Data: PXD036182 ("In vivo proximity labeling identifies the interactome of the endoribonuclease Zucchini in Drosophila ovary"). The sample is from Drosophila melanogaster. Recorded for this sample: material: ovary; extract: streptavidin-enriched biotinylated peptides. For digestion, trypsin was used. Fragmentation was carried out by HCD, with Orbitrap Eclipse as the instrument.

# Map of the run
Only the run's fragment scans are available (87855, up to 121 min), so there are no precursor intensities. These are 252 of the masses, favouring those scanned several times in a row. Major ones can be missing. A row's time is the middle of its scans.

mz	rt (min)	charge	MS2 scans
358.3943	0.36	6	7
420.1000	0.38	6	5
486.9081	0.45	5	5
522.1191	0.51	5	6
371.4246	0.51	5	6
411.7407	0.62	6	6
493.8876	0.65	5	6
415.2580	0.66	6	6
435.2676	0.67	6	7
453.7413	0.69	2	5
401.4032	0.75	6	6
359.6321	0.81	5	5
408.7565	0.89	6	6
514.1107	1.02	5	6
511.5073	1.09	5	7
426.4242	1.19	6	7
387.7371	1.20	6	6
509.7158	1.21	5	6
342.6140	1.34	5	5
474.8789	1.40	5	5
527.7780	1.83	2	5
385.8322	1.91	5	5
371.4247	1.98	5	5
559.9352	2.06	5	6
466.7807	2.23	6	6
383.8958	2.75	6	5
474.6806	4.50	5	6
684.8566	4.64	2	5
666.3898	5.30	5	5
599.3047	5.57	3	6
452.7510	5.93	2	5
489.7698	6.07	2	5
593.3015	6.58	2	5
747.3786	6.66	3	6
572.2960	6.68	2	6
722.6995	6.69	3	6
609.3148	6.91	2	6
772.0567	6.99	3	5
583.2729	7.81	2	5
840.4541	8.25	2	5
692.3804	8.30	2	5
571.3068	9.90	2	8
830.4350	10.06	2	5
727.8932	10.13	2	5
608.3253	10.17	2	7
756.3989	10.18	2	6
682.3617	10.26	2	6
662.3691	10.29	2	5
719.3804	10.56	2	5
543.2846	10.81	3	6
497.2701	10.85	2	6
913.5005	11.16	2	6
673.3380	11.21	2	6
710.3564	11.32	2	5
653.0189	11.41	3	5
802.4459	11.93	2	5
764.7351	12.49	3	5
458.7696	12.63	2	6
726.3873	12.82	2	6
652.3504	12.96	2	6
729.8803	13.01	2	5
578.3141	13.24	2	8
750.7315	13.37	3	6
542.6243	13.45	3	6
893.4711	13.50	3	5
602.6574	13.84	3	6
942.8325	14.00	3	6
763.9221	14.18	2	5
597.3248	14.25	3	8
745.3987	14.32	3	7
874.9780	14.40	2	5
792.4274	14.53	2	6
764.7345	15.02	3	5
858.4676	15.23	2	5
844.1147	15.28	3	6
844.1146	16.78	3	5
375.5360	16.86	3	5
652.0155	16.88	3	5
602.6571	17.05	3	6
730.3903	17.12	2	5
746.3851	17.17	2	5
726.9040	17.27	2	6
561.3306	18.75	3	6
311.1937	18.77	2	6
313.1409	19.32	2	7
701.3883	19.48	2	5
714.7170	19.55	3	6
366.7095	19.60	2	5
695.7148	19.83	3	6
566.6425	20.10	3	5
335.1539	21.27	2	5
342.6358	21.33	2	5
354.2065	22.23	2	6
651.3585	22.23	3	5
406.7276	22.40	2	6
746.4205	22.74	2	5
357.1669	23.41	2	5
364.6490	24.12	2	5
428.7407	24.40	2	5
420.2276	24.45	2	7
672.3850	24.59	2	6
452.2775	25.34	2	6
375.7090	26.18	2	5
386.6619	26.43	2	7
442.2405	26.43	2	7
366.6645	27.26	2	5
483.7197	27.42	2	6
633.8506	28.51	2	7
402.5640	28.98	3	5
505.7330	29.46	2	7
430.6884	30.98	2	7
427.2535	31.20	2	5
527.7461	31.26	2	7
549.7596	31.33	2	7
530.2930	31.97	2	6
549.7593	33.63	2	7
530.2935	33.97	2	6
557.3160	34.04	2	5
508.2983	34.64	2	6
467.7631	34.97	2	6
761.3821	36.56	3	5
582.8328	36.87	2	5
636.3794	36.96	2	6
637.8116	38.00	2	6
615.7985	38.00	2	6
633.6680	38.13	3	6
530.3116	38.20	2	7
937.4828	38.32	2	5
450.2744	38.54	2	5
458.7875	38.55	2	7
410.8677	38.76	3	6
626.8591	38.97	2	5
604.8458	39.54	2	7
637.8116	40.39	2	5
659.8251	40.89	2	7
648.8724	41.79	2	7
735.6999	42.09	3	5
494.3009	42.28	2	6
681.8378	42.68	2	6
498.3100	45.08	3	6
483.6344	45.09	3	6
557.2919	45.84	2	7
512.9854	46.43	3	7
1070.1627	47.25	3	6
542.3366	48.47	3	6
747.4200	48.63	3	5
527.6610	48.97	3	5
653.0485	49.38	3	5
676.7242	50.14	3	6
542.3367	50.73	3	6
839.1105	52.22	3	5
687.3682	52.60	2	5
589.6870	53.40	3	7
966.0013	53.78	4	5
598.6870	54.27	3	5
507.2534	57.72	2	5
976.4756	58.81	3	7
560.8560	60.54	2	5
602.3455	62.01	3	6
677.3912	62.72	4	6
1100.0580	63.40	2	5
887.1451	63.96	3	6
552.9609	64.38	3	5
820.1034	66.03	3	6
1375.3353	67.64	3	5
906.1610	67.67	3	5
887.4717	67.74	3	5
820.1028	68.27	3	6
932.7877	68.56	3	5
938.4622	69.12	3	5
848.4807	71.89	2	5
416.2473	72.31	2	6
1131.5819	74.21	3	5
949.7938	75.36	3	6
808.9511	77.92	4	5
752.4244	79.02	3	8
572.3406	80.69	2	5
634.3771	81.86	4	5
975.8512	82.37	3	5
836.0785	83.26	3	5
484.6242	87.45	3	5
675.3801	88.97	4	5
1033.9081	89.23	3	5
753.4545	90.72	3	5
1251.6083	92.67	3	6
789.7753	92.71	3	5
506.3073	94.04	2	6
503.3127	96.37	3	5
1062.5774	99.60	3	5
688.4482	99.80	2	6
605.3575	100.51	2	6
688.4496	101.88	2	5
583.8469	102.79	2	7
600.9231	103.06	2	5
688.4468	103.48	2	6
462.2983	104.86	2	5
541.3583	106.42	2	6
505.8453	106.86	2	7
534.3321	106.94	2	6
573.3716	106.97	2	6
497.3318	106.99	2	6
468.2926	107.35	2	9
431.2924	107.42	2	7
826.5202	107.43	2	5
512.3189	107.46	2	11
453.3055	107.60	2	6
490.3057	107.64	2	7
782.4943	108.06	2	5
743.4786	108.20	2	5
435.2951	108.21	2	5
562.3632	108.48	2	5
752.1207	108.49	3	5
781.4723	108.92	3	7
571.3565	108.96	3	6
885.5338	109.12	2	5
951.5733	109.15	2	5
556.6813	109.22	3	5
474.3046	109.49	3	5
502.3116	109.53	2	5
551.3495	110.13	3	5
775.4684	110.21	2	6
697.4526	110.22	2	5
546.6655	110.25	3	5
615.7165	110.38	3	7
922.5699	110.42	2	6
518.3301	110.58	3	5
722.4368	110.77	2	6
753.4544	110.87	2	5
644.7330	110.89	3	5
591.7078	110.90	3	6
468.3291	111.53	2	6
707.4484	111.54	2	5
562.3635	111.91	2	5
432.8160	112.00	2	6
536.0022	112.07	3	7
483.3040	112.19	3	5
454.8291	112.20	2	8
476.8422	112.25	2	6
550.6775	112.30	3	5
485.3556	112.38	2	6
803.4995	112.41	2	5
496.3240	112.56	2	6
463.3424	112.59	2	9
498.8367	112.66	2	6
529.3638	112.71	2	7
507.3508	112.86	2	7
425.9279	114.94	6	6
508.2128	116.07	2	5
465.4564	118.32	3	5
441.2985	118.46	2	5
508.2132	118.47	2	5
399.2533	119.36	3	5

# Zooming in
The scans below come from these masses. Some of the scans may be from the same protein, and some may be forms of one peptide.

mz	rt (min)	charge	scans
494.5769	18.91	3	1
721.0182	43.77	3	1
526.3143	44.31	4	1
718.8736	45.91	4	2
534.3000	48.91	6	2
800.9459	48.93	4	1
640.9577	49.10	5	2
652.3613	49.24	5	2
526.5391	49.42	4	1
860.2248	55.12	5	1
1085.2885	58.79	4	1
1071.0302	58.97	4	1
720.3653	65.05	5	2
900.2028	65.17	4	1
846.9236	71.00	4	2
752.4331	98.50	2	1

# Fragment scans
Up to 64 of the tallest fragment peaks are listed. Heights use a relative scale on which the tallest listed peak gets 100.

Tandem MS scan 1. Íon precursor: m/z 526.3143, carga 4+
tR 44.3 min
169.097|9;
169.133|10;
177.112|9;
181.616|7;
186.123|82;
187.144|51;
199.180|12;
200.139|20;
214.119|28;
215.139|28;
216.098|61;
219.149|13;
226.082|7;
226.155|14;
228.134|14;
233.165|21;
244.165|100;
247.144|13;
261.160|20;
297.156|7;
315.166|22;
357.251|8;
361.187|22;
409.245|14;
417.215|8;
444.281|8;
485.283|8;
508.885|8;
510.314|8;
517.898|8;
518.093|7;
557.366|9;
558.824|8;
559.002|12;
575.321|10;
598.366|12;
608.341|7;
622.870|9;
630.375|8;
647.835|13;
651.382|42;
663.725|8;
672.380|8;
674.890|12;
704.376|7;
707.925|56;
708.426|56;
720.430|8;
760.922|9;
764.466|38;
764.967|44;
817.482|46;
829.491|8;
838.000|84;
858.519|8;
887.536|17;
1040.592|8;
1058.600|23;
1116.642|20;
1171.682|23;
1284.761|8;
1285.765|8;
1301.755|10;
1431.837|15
What each peak is:
y2: 244.165
y15 2+: 838.000
int GK: 186.123
int TN: 216.098
y13 2+ 13C: 708.426
y13 2+: 707.925
a2: 187.144
y7: 817.482
y14 2+ 13C: 764.967
y12 2+: 651.382
y14 2+: 764.466
int NV: 214.119
b2: 215.139
int TNV: 315.166
int NVF: 361.187
int FI-CO: 233.165
y10: 1116.642
int FI: 261.160
y16 2+: 887.536
y2-H2O: 226.155
y7 2+: 409.245
int VF: 247.144
int VF-CO: 219.149
y15 3+: 559.002
y12: 1301.755
b5: 575.321
y5: 557.366
y11 2+: 622.870
y4: 444.281
y6: 720.430
y15-NH3 2+: 829.491
b12: 1285.765
y3: 357.251
y18 3+: 663.725
y10 2+: 558.824
int TNV-H2O: 297.156
Top candidate: LTNVFIIGKGNKPYISLPK [99%]
Protein: Small ribosomal subunit protein eS4 (RpS4, P41042)

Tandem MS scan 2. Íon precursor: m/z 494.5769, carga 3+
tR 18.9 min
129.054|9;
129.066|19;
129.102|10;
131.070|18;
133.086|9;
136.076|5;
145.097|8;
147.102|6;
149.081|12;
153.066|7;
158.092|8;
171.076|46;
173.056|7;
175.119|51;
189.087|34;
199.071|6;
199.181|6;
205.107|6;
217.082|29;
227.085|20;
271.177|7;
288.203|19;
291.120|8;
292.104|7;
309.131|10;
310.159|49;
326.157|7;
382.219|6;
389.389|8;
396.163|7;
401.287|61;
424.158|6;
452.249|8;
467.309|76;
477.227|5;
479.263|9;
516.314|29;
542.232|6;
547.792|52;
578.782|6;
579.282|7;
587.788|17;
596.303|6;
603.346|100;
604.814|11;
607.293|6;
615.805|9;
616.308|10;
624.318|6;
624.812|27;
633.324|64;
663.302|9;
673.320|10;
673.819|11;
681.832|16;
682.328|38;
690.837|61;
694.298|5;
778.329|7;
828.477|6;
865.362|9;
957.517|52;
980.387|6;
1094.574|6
What each peak is:
y5: 603.346
y9 2+: 633.324
y3: 401.287
y10 2+: 690.837
y7 2+: 547.792
y6: 957.517
y1: 175.119
y10-NH3 2+: 682.328
a2: 189.087
b2: 217.082
y4: 516.314
y9-NH3 2+: 624.812
y2: 288.203
y10-H2O 2+: 681.832
y8 2+: 604.814
int GNH: 309.131
int GNHK[+226.0776]: 663.302
y6 2+: 479.263
y1-NH3: 158.092
y2-NH3: 271.177
int DG: 173.056
y9-H2O 2+: 624.318
b2-H2O: 199.071
int DGNH: 424.158
y7: 1094.574
y8-NH3 2+: 596.303
int HK[+226.0776]SD: 694.298
Top candidate: TDGNHK[+226.0776]SDLLR [90%]
Protein: GH05942p (DmTOM1, Q9VSZ1)

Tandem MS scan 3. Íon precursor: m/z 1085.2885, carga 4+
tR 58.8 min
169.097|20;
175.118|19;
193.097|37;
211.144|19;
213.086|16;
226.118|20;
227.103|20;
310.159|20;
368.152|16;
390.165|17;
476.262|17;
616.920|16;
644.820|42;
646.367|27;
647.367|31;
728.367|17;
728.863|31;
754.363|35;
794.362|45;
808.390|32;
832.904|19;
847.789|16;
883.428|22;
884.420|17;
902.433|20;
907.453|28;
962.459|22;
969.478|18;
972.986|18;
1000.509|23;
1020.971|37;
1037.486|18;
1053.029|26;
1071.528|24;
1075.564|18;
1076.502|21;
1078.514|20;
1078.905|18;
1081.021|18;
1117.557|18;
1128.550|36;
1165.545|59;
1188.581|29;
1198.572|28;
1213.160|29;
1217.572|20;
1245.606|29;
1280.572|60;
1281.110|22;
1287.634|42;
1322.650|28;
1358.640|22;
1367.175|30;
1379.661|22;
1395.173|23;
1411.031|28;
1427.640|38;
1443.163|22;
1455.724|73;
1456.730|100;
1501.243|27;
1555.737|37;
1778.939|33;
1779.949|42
What each peak is:
y12: 1280.572
y11: 1165.545
y7: 794.362
y13: 1427.640
y14: 1555.737
y22 2+: 1245.606
b12: 1322.650
b8: 907.453
int PLIHAN: 646.367
y25 2+: 1395.173
y23 2+: 1281.110
y10: 1078.514
y1: 175.118
b15 2+: 832.904
y19 2+: 1081.021
Top candidate: YPDPLIHANDSVQVDIASGK[+57.0215]ITDYIKFDSGNLC[+57.0215]MITGGR [30%]
Protein: Small ribosomal subunit protein eS4 (RpS4, P41042), if the peptide is right

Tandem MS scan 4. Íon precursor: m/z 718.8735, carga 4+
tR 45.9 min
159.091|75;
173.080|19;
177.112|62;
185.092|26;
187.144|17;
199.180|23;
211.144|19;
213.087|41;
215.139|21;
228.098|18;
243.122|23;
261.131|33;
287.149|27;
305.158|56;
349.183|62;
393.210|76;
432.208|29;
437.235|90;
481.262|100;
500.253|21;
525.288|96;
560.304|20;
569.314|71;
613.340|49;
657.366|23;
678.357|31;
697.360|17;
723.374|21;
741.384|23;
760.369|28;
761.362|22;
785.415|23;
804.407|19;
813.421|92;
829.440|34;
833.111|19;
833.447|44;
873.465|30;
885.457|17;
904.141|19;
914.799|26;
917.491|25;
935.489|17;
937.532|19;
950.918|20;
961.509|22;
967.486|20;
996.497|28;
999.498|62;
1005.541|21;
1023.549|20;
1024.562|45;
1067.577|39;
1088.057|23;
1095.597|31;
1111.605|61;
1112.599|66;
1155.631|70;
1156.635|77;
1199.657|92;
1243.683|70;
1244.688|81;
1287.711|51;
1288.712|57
What each peak is:
y9: 1024.562
y23 3+ 13C: 833.447
y4-NH3 2+: 261.131
y10: 1095.597
y17-H2O 2+: 917.491
y23 3+: 833.111
y8: 937.532
Top candidate: YPDPLIHANDSVQVDIASGKITDYIK [60%]
Protein: Small ribosomal subunit protein eS4 (RpS4, P41042), if the peptide is right

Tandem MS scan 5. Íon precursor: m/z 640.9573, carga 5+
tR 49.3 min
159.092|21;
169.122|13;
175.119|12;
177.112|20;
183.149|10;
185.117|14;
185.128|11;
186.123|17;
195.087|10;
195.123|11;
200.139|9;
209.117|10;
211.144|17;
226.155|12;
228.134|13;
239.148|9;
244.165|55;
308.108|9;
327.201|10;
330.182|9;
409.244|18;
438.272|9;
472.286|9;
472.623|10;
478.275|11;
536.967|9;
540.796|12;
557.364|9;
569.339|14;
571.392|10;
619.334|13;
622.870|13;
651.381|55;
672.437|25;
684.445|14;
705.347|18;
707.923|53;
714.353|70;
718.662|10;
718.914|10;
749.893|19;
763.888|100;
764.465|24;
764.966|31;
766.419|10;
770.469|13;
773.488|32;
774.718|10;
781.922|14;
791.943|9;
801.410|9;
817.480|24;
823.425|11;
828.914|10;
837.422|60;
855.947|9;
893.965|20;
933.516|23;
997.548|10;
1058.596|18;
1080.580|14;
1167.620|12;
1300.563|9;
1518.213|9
Relative to scan 1, the neutral mass is about 1098.52 Da heavier. Recurring here: that scan's y2, y5, y7, y7 2+, y11 2+, y12 2+, y13 2+ and y14 2+.
What each peak is:
b14 2+: 763.888
b13 2+: 714.353
b15 2+: 837.422
y2: 244.165
y12 2+: 651.381
y13 2+: 707.923
y14 2+ 13C: 764.966
y7: 817.480
y14 2+: 764.465
b16 2+: 893.965
b13-H2O 2+: 705.347
y7 2+: 409.244
int GK: 186.123
int LP: 211.144
y11 2+: 622.870
y2-H2O: 226.155
int GH: 195.087
b15-NH3 2+: 828.914
int LP-CO: 183.149
y13 3+ 13C: 472.623
y5: 557.364
y13 3+: 472.286
Top candidate: DSQGHVFATRLTNVFIIGKGNKPYISLPK [90%]
Protein: Small ribosomal subunit protein eS4 (RpS4, P41042)

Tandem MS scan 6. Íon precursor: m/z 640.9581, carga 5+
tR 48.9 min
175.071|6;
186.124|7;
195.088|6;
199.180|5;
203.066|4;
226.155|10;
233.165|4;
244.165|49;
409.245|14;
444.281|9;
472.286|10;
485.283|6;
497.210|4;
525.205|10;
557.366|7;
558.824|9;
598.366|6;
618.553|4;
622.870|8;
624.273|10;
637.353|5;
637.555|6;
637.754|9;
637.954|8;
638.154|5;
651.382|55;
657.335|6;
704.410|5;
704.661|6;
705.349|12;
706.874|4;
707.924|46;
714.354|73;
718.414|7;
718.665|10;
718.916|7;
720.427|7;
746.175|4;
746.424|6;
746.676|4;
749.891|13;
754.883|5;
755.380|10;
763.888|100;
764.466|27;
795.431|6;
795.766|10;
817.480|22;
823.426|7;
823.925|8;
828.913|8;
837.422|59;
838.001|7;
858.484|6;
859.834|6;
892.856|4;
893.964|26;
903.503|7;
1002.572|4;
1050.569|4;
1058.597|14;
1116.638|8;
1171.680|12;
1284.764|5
Same precursor as scan 5 and at about the same time. Recurring here: that scan's y5, y7, y7 2+, y11 2+, y12 2+, y13 2+, y13 3+ and y14 2+.
What each peak is:
b14 2+: 763.888
b13 2+: 714.354
b15 2+: 837.422
y12 2+: 651.382
y2: 244.165
y13 2+: 707.924
y14 2+: 764.466
b16 2+: 893.964
y7: 817.480
y7 2+: 409.245
y21-NH3 2+: 1171.680
b13-H2O 2+: 705.349
b5: 525.205
b6: 624.273
b22 3+ 13C: 795.766
y2-H2O: 226.155
b14-NH3 2+: 755.380
y13 3+: 472.286
y4: 444.281
p-NH3 5+ 13C: 637.754
y10 2+: 558.824
b15-NH3 2+: 828.913
y10: 1116.638
p-NH3 5+ 13C2: 637.954
y11 2+: 622.870
y5: 557.366
y6: 720.427
y15 2+: 838.001
int GK: 186.124
b12 2+: 657.335
int RLTN: 485.283
a2: 175.071
p-NH3 5+: 637.555
b22 3+: 795.431
int GH: 195.088
y23 3+: 859.834
p-NH3 5+ 13C3: 638.154
b14-H2O 2+: 754.883
p-H2O 5+: 637.353
a5: 497.210
b2: 203.066
y24 3+: 892.856
Top candidate: DSQGHVFATRLTNVFIIGKGNKPYISLPK [99%]
Protein: Small ribosomal subunit protein eS4 (RpS4, P41042)

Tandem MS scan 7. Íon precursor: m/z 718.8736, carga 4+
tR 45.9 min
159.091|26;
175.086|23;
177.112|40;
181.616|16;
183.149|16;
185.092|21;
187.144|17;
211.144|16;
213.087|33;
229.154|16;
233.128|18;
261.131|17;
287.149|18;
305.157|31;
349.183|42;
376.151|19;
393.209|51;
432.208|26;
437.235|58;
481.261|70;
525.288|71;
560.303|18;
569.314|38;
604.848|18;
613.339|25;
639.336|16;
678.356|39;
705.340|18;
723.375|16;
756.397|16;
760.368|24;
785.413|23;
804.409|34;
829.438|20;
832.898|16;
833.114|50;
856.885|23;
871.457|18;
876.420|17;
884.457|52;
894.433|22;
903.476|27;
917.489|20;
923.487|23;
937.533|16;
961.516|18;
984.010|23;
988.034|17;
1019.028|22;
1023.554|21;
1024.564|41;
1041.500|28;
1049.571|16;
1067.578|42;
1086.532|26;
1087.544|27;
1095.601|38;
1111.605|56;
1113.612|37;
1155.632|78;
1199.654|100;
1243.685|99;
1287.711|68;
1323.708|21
What each peak is:
y23 3+: 833.114
y9: 1024.564
y10: 1095.601
y20 2+: 1087.544
y19 2+: 1019.028
y12: 1323.708
y17-H2O 2+: 917.489
b3: 376.151
a2: 233.128
y24 3+: 871.457
y11 2+: 604.848
y4-NH3 2+: 261.131
b15 2+: 832.898
y8: 937.533
y5: 639.336
Top candidate: YPDPLIHANDSVQVDIASGKITDYIK [90%]
Protein: Small ribosomal subunit protein eS4 (RpS4, P41042)

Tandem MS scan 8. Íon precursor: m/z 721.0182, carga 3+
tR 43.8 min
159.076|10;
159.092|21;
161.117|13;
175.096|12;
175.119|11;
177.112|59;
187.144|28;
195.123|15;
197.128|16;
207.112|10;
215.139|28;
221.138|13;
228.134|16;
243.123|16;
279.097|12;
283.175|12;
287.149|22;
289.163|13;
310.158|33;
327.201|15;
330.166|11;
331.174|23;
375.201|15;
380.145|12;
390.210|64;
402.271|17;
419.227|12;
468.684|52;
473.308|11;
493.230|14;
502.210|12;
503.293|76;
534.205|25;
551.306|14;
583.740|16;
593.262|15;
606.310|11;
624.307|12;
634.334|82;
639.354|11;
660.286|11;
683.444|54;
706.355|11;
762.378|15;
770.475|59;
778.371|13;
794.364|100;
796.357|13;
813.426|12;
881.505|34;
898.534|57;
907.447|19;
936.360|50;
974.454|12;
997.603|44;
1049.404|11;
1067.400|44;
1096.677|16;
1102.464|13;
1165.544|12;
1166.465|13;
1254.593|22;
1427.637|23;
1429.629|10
What each peak is:
y7: 794.364
y6: 634.334
y5: 503.293
y4: 390.210
b2: 215.139
a2: 187.144
y13: 1427.637
b11: 1254.593
y8: 907.447
b2-H2O: 197.128
b4: 493.230
y14 2+: 778.371
y3: 289.163
int TDY: 380.145
y11: 1165.544
b5: 606.310
y1: 175.119
b3: 330.166
Top candidate: ITDYIKFDSGNLC[+57.0215]MITGGR [99%]
Protein: Small ribosomal subunit protein eS4 (RpS4, P41042)

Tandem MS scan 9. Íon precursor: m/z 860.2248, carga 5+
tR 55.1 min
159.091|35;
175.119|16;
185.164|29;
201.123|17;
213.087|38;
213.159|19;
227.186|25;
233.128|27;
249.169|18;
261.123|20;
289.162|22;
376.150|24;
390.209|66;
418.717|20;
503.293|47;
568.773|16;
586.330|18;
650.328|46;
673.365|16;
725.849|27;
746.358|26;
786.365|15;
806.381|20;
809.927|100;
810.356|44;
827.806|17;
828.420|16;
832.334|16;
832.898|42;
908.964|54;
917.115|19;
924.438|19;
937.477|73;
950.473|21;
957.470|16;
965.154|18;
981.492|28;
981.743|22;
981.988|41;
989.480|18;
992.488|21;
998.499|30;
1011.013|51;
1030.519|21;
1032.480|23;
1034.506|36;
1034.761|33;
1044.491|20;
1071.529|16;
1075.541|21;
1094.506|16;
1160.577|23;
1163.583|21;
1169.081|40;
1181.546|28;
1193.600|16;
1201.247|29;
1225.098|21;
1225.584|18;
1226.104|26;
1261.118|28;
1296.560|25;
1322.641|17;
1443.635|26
Compared with scan 8, the neutral mass is about 2136.05 Da heavier. Recurring here: scan 8's y1, y3, y4 and y5.
What each peak is:
y4: 390.209
y5: 503.293
y6: 650.328
y7: 810.356
b15 2+: 832.898
y11: 1181.546
a2: 233.128
b13 2+: 725.849
y13: 1443.635
y7-CH4SO: 746.358
y12: 1296.560
b3: 376.150
y18 2+: 1032.480
y3: 289.162
y22 2+: 1225.098
y27 3+: 992.488
b7 2+: 418.717
b2: 261.123
y16 2+: 924.438
y6-CH4SO: 586.330
b12: 1322.641
y10: 1094.506
int PDPLIH: 673.365
y1: 175.119
b10 2+: 568.773
y14 2+: 786.365
Top candidate: YPDPLIHANDSVQVDIASGKITDYIKFDSGNLC[+57.0215]M[+15.9949]ITGGR [99%]
Protein: Small ribosomal subunit protein eS4 (RpS4, P41042)

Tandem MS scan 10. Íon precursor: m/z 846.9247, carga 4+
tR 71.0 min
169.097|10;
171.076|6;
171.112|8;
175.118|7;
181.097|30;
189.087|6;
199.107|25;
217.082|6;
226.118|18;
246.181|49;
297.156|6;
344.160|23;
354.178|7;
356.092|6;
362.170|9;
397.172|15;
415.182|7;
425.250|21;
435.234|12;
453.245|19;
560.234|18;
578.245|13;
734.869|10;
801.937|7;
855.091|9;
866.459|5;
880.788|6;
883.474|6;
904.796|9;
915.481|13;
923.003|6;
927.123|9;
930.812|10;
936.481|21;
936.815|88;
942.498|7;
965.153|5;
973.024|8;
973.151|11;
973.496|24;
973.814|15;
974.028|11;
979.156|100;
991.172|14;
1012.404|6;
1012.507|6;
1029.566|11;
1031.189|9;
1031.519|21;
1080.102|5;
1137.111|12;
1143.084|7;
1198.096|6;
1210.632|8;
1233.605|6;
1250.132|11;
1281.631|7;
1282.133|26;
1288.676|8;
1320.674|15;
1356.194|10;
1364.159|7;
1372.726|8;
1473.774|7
What each peak is:
y2: 246.181
y24 3+: 936.481
b5-H2O: 560.234
b4-H2O: 397.172
b5: 578.245
y17 2+: 1029.566
y16 2+: 973.024
y11: 1372.726
y12: 1473.774
b4: 415.182
a2: 189.087
b2: 217.082
Top candidate: TDPTYPAGYM[+15.9949]DVITLEKTGEFFRLVYDVK [90%]
Protein: Small ribosomal subunit protein eS4 (RpS4, P41042)

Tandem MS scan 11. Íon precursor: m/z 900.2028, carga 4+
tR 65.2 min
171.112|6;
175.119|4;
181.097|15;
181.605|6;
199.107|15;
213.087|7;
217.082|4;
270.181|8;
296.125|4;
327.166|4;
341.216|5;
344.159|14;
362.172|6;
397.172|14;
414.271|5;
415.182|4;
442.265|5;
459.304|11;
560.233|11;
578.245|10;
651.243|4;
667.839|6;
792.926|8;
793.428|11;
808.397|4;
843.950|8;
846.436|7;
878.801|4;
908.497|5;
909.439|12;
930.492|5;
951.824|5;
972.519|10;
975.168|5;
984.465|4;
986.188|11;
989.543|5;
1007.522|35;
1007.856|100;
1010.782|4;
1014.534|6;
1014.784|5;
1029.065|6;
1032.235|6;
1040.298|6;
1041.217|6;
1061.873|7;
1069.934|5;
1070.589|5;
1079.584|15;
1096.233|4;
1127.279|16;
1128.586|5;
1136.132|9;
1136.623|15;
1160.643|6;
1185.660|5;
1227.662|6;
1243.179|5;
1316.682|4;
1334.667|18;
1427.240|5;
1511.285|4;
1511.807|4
Against scan 10, this peptide measures about 213.11 Da heavier. Shared peaks include that scan's b2, b4 and b5. Shifted by that mass, divided by the ion's charge: that scan's y2 to 459.304 (y4 here), y16 2+ to 1079.584 (y18 2+ here), y17 2+ to 1136.132 (y19 2+ here), y24 3+ to 1007.522 (y26 3+ here).
What each peak is:
y26 3+ 13C: 1007.856
y26 3+: 1007.522
y18 2+: 1079.584
b4-H2O: 397.172
int PTY-H2O: 344.159
y4: 459.304
y13 2+: 793.428
b5-H2O: 560.233
y16 2+: 972.519
b5: 578.245
y19 2+: 1136.132
y14 2+: 843.950
y27 3+: 1061.873
int PTY: 362.172
y17 2+: 1029.065
y20 2+: 1185.660
y21 2+: 1243.179
y25 3+: 975.168
y18-H2O 2+: 1070.589
y22 2+: 1316.682
y12-NH3: 1511.807
b2: 217.082
y1: 175.119
int PAGYM[+15.9949]D: 651.243
b4: 415.182
b3-H2O: 296.125
Top candidate: TDPTYPAGYM[+15.9949]DVITLEKTGEFFRLVYDVKGR [99%]
Protein: Small ribosomal subunit protein eS4 (RpS4, P41042)

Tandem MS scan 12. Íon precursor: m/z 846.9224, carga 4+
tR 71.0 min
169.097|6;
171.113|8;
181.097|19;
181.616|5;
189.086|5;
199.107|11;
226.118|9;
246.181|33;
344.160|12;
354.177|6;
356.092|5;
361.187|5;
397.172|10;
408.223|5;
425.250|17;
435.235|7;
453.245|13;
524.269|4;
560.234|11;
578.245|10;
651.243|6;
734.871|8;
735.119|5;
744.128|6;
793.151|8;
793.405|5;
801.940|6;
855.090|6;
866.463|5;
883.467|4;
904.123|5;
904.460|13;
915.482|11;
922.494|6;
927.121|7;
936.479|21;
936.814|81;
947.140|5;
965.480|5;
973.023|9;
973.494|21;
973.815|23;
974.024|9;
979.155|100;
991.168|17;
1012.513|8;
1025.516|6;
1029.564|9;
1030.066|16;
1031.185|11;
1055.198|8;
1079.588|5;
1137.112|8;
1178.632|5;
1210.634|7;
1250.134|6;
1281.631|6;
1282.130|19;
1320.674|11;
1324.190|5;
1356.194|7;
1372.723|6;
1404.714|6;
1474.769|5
The same precursor as scan 10 and at about the same time. Recurring here: that scan's b5, y2, y11, y16 2+, y17 2+ and y24 3+.
What each peak is:
y2: 246.181
y24 3+: 936.479
y17 2+ 13C: 1030.066
y23 3+ 13C: 904.460
b5-H2O: 560.234
b4-H2O: 397.172
b5: 578.245
y17 2+: 1029.564
y16 2+: 973.023
y15 2+: 922.494
y11: 1372.723
a2: 189.086
y23 3+: 904.123
y4: 524.269
Top candidate: TDPTYPAGYM[+15.9949]DVITLEKTGEFFRLVYDVK [90%]
Protein: Small ribosomal subunit protein eS4 (RpS4, P41042)

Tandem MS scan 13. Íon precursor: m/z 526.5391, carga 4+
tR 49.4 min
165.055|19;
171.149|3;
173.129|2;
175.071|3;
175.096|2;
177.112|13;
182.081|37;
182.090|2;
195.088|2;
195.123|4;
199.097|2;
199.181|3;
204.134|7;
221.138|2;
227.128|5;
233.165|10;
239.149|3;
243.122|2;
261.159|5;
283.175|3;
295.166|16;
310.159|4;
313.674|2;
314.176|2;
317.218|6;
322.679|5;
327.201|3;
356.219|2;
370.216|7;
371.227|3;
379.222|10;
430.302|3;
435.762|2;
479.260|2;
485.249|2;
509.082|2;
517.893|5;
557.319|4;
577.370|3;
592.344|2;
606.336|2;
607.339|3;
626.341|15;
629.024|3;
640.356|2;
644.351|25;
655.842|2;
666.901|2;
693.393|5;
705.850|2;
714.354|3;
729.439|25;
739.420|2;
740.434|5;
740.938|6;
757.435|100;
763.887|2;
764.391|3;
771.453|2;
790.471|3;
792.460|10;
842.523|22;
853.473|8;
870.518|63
What each peak is:
y2: 204.134
y3: 317.218
y13 2+ 13C: 740.938
y13 2+: 740.434
b13 2+: 714.354
y4: 430.302
a2: 175.071
b14 2+ 13C: 764.391
y5: 577.370
b14 2+: 763.887
y12 2+: 666.901
Top candidate: DSQGHVFATRLTNVFIIGK [90%]
Protein: Small ribosomal subunit protein eS4 (RpS4, P41042)

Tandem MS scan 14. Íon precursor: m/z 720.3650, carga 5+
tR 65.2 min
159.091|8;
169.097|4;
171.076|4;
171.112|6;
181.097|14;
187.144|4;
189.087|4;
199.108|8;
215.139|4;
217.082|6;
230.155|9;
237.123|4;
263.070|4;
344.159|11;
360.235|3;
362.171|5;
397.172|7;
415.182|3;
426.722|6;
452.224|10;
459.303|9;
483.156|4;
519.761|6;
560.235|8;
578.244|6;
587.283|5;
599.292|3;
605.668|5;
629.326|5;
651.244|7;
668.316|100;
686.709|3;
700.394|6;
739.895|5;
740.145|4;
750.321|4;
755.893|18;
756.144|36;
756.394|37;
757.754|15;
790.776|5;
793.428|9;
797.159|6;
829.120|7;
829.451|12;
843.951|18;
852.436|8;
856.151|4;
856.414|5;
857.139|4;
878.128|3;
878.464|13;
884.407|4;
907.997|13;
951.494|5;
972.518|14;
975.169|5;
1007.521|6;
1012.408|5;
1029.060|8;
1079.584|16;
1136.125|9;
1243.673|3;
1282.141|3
Same neutral mass as scan 11, at another charge and at about the same time. The peaks in common include scan 11's y13 2+, y14 2+, y16 2+, y17 2+, y18 2+, y19 2+, y25 3+ and y26 3+.
What each peak is:
y14 2+: 843.951
y18 2+: 1079.584
y19 3+: 757.754
y16 2+: 972.518
y15 2+: 907.997
y21 3+ 13C: 829.451
int PTY-H2O: 344.159
y4 2+: 230.155
y13 2+: 793.428
y19 2+: 1136.125
y4: 459.303
b5-H2O: 560.235
y17 2+: 1029.060
y21 3+: 829.120
int PAGYM[+15.9949]D: 651.244
b4-H2O: 397.172
b2: 217.082
y26 3+: 1007.521
b5: 578.244
y11 2+: 700.394
y24 3+: 951.494
y25 3+: 975.169
int PTY: 362.171
y20 3+: 790.776
y15 3+: 605.668
int PTYPAG: 587.283
a2: 189.087
int GYM[+15.9949]D: 483.156
y3: 360.235
y22 3+: 878.128
b4: 415.182
Top candidate: TDPTYPAGYM[+15.9949]DVITLEKTGEFFRLVYDVKGR [99%]
Protein: Small ribosomal subunit protein eS4 (RpS4, P41042)

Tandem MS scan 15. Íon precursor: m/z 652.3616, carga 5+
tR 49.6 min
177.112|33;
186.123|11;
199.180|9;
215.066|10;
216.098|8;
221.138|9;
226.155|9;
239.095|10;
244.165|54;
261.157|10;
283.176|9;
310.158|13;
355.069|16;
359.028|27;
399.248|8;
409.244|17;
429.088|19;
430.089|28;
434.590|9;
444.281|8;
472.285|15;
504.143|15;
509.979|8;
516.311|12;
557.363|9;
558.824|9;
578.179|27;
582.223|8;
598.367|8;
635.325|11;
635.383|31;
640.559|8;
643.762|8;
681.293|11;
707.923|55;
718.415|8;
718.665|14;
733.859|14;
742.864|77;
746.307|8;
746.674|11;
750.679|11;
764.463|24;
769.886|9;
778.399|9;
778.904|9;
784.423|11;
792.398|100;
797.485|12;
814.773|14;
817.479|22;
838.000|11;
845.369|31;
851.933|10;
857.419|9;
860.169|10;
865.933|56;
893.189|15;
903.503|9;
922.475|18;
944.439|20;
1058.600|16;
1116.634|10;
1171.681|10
What each peak is:
b14 2+: 792.398
b13 2+: 742.864
b15 2+: 865.933
y13 2+: 707.923
y2: 244.165
y14 2+: 764.463
y7: 817.479
b16 2+: 922.475
y7 2+: 409.244
y13 3+: 472.285
b13-H2O 2+: 733.859
y15 2+: 838.000
b11 2+: 635.325
int GK: 186.123
b6: 681.293
y21-NH3 2+: 1171.681
int FI: 261.157
y10: 1116.634
y5: 557.363
y12 3+: 434.590
b15-NH3 2+: 857.419
y2-H2O: 226.155
y10 2+: 558.824
y14 3+: 509.979
y4: 444.281
b5: 582.223
int SQ: 216.098
Top candidate: [+57.0215]-DSQGHVFATRLTNVFIIGKGNKPYISLPK [20%] / DSQGH[+57.0215]VFATRLTNVFIIGKGNKPYISLPK [10%]
Protein: Small ribosomal subunit protein eS4 (RpS4, P41042), if the peptide is right

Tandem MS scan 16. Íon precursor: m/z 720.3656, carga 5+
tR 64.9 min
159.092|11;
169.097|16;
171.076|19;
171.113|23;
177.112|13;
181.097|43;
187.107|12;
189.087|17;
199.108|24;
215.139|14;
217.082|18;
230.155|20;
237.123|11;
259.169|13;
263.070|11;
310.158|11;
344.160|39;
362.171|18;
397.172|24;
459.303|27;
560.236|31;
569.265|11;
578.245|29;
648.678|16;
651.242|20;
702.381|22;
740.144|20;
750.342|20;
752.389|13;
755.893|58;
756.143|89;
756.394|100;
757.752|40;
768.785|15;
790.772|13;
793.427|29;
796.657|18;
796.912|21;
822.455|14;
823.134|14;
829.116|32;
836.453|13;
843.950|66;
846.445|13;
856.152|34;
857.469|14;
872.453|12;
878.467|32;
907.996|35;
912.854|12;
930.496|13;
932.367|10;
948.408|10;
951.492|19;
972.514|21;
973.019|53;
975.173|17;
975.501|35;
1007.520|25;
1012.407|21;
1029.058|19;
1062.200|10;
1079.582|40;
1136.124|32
The same precursor as scan 14 and at about the same time. Shared peaks include scan 14's y18 2+, y19 2+, y19 3+, y20 3+, y21 3+, y24 3+, y25 3+ and y26 3+.
What each peak is:
y12-NH3 2+: 756.394
y14 2+: 843.950
int PT-H2O: 181.097
y19 3+: 757.752
y18 2+: 1079.582
int PTY-H2O: 344.160
y15 2+: 907.996
y25 3+ 13C: 975.501
y19 2+: 1136.124
y21 3+: 829.116
b5-H2O: 560.236
b5: 578.245
y13 2+: 793.427
y4: 459.303
y26 3+: 1007.520
int PT: 199.108
b4-H2O: 397.172
int PT-CO: 171.113
y16 2+: 972.514
int PAGYM[+15.9949]D: 651.242
y4 2+: 230.155
y17 2+: 1029.058
y24 3+: 951.492
b2: 217.082
int PTY: 362.171
y25 3+: 975.173
a2: 189.087
y16 3+: 648.678
int PA: 169.097
int IT: 215.139
y20 3+: 790.772
y7: 836.453
int M[+15.9949]D: 263.070
b9-H2O: 948.408
Top candidate: TDPTYPAGYM[+15.9949]DVITLEKTGEFFRLVYDVKGR [99%]
Protein: Small ribosomal subunit protein eS4 (RpS4, P41042)

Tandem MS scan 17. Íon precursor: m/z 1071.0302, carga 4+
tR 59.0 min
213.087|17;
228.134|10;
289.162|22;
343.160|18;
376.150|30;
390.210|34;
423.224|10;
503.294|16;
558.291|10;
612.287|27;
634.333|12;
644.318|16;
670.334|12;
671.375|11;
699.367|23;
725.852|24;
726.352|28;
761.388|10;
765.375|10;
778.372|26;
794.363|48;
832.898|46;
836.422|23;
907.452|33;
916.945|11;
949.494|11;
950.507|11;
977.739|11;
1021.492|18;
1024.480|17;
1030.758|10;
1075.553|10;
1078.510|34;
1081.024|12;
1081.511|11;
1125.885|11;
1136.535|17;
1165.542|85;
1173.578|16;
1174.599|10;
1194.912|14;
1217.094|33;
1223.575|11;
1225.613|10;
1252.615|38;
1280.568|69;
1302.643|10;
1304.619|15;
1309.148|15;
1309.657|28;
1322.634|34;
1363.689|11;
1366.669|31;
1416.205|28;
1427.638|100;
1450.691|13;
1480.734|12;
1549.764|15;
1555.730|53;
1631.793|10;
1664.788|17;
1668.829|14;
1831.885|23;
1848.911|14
Relative to scan 9, this peptide measures about 16.00 Da lighter. Shared peaks include that scan's b3, b12, b13 2+, b15 2+, y3, y4 and y5. Moved by the same mass: scan 9's y6 to 634.333, y7 to 794.363, y10 to 1078.510, y11 to 1165.542, y12 to 1280.568.
What each peak is:
y13: 1427.638
y11: 1165.542
y12: 1280.568
y14: 1555.730
y7: 794.363
b15 2+: 832.898
y23 2+: 1252.615
y10: 1078.510
b12: 1322.634
y4: 390.210
y22 2+: 1217.094
y25 2+: 1366.669
b3: 376.150
b13 2+ 13C: 726.352
y26 2+: 1416.205
y24 2+ 13C: 1309.657
b11 2+: 612.287
y14 2+: 778.372
b13 2+: 725.852
y16: 1831.885
b6: 699.367
b7: 836.422
y3: 289.162
int QVD: 343.160
int PD: 213.087
b15: 1664.788
y18 2+: 1024.480
b10: 1136.535
y5: 503.294
y21 2+: 1173.578
y24 2+: 1309.148
b12-H2O: 1304.619
b14: 1549.764
b17: 1848.911
y33 3+: 1194.912
y15: 1668.829
b13: 1450.691
y6: 634.333
y19 2+: 1081.024
a6: 671.375
b25 2+: 1363.689
b11: 1223.575
y36 3+: 1302.643
int VQ: 228.134
int PDPL: 423.224
b23 2+: 1225.613
Top candidate: YPDPLIHANDSVQVDIASGKITDYIKFDSGNLC[+57.0215]MITGGR [95%]
Protein: Small ribosomal subunit protein eS4 (RpS4, P41042)

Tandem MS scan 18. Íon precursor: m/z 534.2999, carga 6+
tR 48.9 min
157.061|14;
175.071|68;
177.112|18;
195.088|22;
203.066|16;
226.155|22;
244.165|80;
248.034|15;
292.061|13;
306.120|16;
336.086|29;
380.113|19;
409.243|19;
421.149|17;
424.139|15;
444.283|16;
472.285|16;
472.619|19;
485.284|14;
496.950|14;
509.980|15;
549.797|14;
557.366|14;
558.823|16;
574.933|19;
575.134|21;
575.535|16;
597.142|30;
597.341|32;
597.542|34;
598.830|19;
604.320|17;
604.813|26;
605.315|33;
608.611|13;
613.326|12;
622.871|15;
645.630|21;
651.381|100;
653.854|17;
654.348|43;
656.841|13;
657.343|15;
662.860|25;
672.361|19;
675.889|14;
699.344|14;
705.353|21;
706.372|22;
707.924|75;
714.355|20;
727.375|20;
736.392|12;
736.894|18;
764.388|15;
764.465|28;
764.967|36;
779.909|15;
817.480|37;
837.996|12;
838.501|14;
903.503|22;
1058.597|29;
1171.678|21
Same neutral mass as scan 6, in a different charge state and at about the same time. Shared peaks include scan 6's y7 2+, y10 2+, y11 2+, y12 2+, y13 2+, y13 3+, y14 2+ and y15 2+.
What each peak is:
y12 2+: 651.381
y2: 244.165
y13 2+: 707.924
a2: 175.071
y7: 817.480
y14 2+ 13C: 764.967
y14 2+: 764.465
int GH: 195.088
y2-H2O: 226.155
b13-H2O 2+: 705.353
y21-NH3 2+: 1171.678
b13 2+: 714.355
y7 2+: 409.243
y13 3+ 13C: 472.619
y4: 444.283
b2: 203.066
y13 3+: 472.285
y10 2+: 558.823
y14 3+: 509.980
y11 2+: 622.871
y5: 557.366
int RLTN: 485.284
y15 2+ 13C: 838.501
y15 2+: 837.996
Top candidate: DSQGHVFATRLTNVFIIGKGNKPYISLPK [90%]
Protein: Small ribosomal subunit protein eS4 (RpS4, P41042)

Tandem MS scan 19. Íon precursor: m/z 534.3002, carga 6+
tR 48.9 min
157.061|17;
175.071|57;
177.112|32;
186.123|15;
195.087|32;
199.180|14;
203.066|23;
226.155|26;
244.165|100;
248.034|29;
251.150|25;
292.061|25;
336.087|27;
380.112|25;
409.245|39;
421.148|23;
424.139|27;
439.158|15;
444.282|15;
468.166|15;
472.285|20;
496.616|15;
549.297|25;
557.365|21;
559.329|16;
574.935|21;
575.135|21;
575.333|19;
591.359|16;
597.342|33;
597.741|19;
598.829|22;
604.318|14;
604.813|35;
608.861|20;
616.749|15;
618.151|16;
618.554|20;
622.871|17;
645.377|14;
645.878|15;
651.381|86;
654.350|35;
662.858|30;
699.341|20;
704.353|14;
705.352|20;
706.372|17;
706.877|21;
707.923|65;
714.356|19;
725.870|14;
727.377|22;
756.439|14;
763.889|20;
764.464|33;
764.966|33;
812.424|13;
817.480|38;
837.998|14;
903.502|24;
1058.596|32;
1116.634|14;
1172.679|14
Same precursor as scan 18 and at about the same time. The peaks in common include that scan's y7, y7 2+, y11 2+, y12 2+, y13 2+, y13 3+, y14 2+ and y15 2+.
What each peak is:
y2: 244.165
y12 2+: 651.381
y13 2+: 707.923
a2: 175.071
y7 2+: 409.245
y7: 817.480
y14 2+ 13C: 764.966
y14 2+: 764.464
y2-H2O: 226.155
b2: 203.066
y5: 557.365
y13 3+: 472.285
b14 2+: 763.889
b13-H2O 2+: 705.352
b13 2+: 714.356
y11 2+: 622.871
y4: 444.282
y15 2+: 837.998
y10: 1116.634
Top candidate: DSQGHVFATRLTNVFIIGKGNKPYISLPK [90%]
Protein: Small ribosomal subunit protein eS4 (RpS4, P41042)

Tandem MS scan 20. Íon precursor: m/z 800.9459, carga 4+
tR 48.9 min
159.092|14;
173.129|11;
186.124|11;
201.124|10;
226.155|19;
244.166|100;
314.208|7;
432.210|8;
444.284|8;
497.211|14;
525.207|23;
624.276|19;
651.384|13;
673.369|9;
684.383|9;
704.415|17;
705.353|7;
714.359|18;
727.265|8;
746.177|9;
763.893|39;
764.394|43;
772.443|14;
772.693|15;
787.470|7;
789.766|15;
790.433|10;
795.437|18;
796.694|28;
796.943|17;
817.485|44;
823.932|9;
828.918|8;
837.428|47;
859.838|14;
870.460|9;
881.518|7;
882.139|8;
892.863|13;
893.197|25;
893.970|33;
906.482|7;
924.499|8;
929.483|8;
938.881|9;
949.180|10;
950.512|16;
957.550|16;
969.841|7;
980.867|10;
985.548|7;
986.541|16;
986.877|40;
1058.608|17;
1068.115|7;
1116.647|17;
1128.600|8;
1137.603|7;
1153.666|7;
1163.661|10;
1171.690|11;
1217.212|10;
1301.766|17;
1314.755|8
The same neutral mass as scan 6, in a different charge state and at about the same time. Shared peaks include that scan's b22 3+, y2, y4, y7, y10, y12 2+, y23 3+ and y24 3+.
What each peak is:
y2: 244.166
b15 2+: 837.428
y7: 817.485
b14 2+ 13C: 764.394
b27 3+ 13C: 986.877
b14 2+: 763.893
b16 2+: 893.970
p-NH3 4+: 796.694
y24 3+ 13C: 893.197
b5: 525.207
b6: 624.276
y2-H2O: 226.155
b22 3+: 795.437
b13 2+: 714.359
p-NH3 4+ 13C: 796.943
y12: 1301.766
y10: 1116.647
b27 3+: 986.541
y26 3+: 957.550
b17 2+: 950.512
y23 3+: 859.838
a5: 497.211
y12 2+: 651.384
y24 3+: 892.863
int GK: 186.124
int IS-CO: 173.129
y21-NH3 2+: 1171.690
int IS: 201.124
b24 3+: 882.139
b15-NH3 2+: 828.918
b21 2+: 1128.600
y4: 444.284
int ISL: 314.208
b13-H2O 2+: 705.353
Top candidate: DSQGHVFATRLTNVFIIGKGNKPYISLPK [99%]
Protein: Small ribosomal subunit protein eS4 (RpS4, P41042)

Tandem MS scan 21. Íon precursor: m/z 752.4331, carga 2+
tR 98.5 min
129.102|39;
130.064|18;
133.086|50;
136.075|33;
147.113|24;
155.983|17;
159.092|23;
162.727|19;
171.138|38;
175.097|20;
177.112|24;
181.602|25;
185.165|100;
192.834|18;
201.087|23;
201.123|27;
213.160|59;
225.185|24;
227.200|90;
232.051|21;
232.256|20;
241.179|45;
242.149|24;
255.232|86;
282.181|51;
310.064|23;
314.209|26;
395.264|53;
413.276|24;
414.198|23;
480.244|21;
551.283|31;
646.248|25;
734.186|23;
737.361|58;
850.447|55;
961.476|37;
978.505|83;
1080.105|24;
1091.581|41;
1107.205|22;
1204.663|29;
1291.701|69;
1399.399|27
What each peak is:
a2: 185.165
y8: 978.505
y11: 1291.701
b2: 213.160
y6: 737.361
y7: 850.447
b4-H2O: 395.264
b3-H2O: 282.181
y9: 1091.581
y1-H2O: 129.102
y8-NH3: 961.476
y5: 551.283
y10: 1204.663
int LS: 201.123
int LSL: 314.209
int IQ: 242.149
b4: 413.276
y1: 147.113
immonium W: 159.092
y4: 480.244
Top candidate: VLSLIQIWADAFK [99%]
Protein: GH05942p (DmTOM1, Q9VSZ1)

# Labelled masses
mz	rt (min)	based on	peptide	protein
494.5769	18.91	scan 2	TDGNHK[+226.0776]SDLLR	DmTOM1
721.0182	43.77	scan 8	ITDYIKFDSGNLC[+57.0215]MITGGR	RpS4
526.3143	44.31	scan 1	LTNVFIIGKGNKPYISLPK	RpS4
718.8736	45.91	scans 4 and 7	YPDPLIHANDSVQVDIASGKITDYIK	RpS4
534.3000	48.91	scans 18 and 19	DSQGHVFATRLTNVFIIGKGNKPYISLPK	RpS4
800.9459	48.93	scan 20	DSQGHVFATRLTNVFIIGKGNKPYISLPK	RpS4
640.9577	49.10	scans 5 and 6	DSQGHVFATRLTNVFIIGKGNKPYISLPK	RpS4
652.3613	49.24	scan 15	[+57.0215]-DSQGHVFATRLTNVFIIGKGNKPYISLPK (only a guess)	RpS4, if the peptide is right
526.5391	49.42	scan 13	DSQGHVFATRLTNVFIIGK	RpS4
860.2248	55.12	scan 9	YPDPLIHANDSVQVDIASGKITDYIKFDSGNLC[+57.0215]M[+15.9949]ITGGR	RpS4
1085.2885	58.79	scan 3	YPDPLIHANDSVQVDIASGK[+57.0215]ITDYIKFDSGNLC[+57.0215]MITGGR (only a guess)	RpS4, if the peptide is right
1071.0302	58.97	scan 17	YPDPLIHANDSVQVDIASGKITDYIKFDSGNLC[+57.0215]MITGGR	RpS4
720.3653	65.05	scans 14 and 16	TDPTYPAGYM[+15.9949]DVITLEKTGEFFRLVYDVKGR	RpS4
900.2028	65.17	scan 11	TDPTYPAGYM[+15.9949]DVITLEKTGEFFRLVYDVKGR	RpS4
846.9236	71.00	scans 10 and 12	TDPTYPAGYM[+15.9949]DVITLEKTGEFFRLVYDVK	RpS4
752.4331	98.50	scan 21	VLSLIQIWADAFK	DmTOM1

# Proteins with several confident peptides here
- Scans 1, 5, 6, 7, 8, 9, 10, 11, 12, 13, 14, 16, 17, 18, 19 and 20: 8 peptides of Small ribosomal subunit protein eS4 (RpS4, P41042). These scans cover residues 78-108, 149-187 and 212-240 of its 261 residues. Scans 3, 4 and 15 may belong here too.
- Scans 2 and 21: 2 peptides of GH05942p (DmTOM1, Q9VSZ1). These scans cover residues 123-135 and 412-422 of its 543 residues.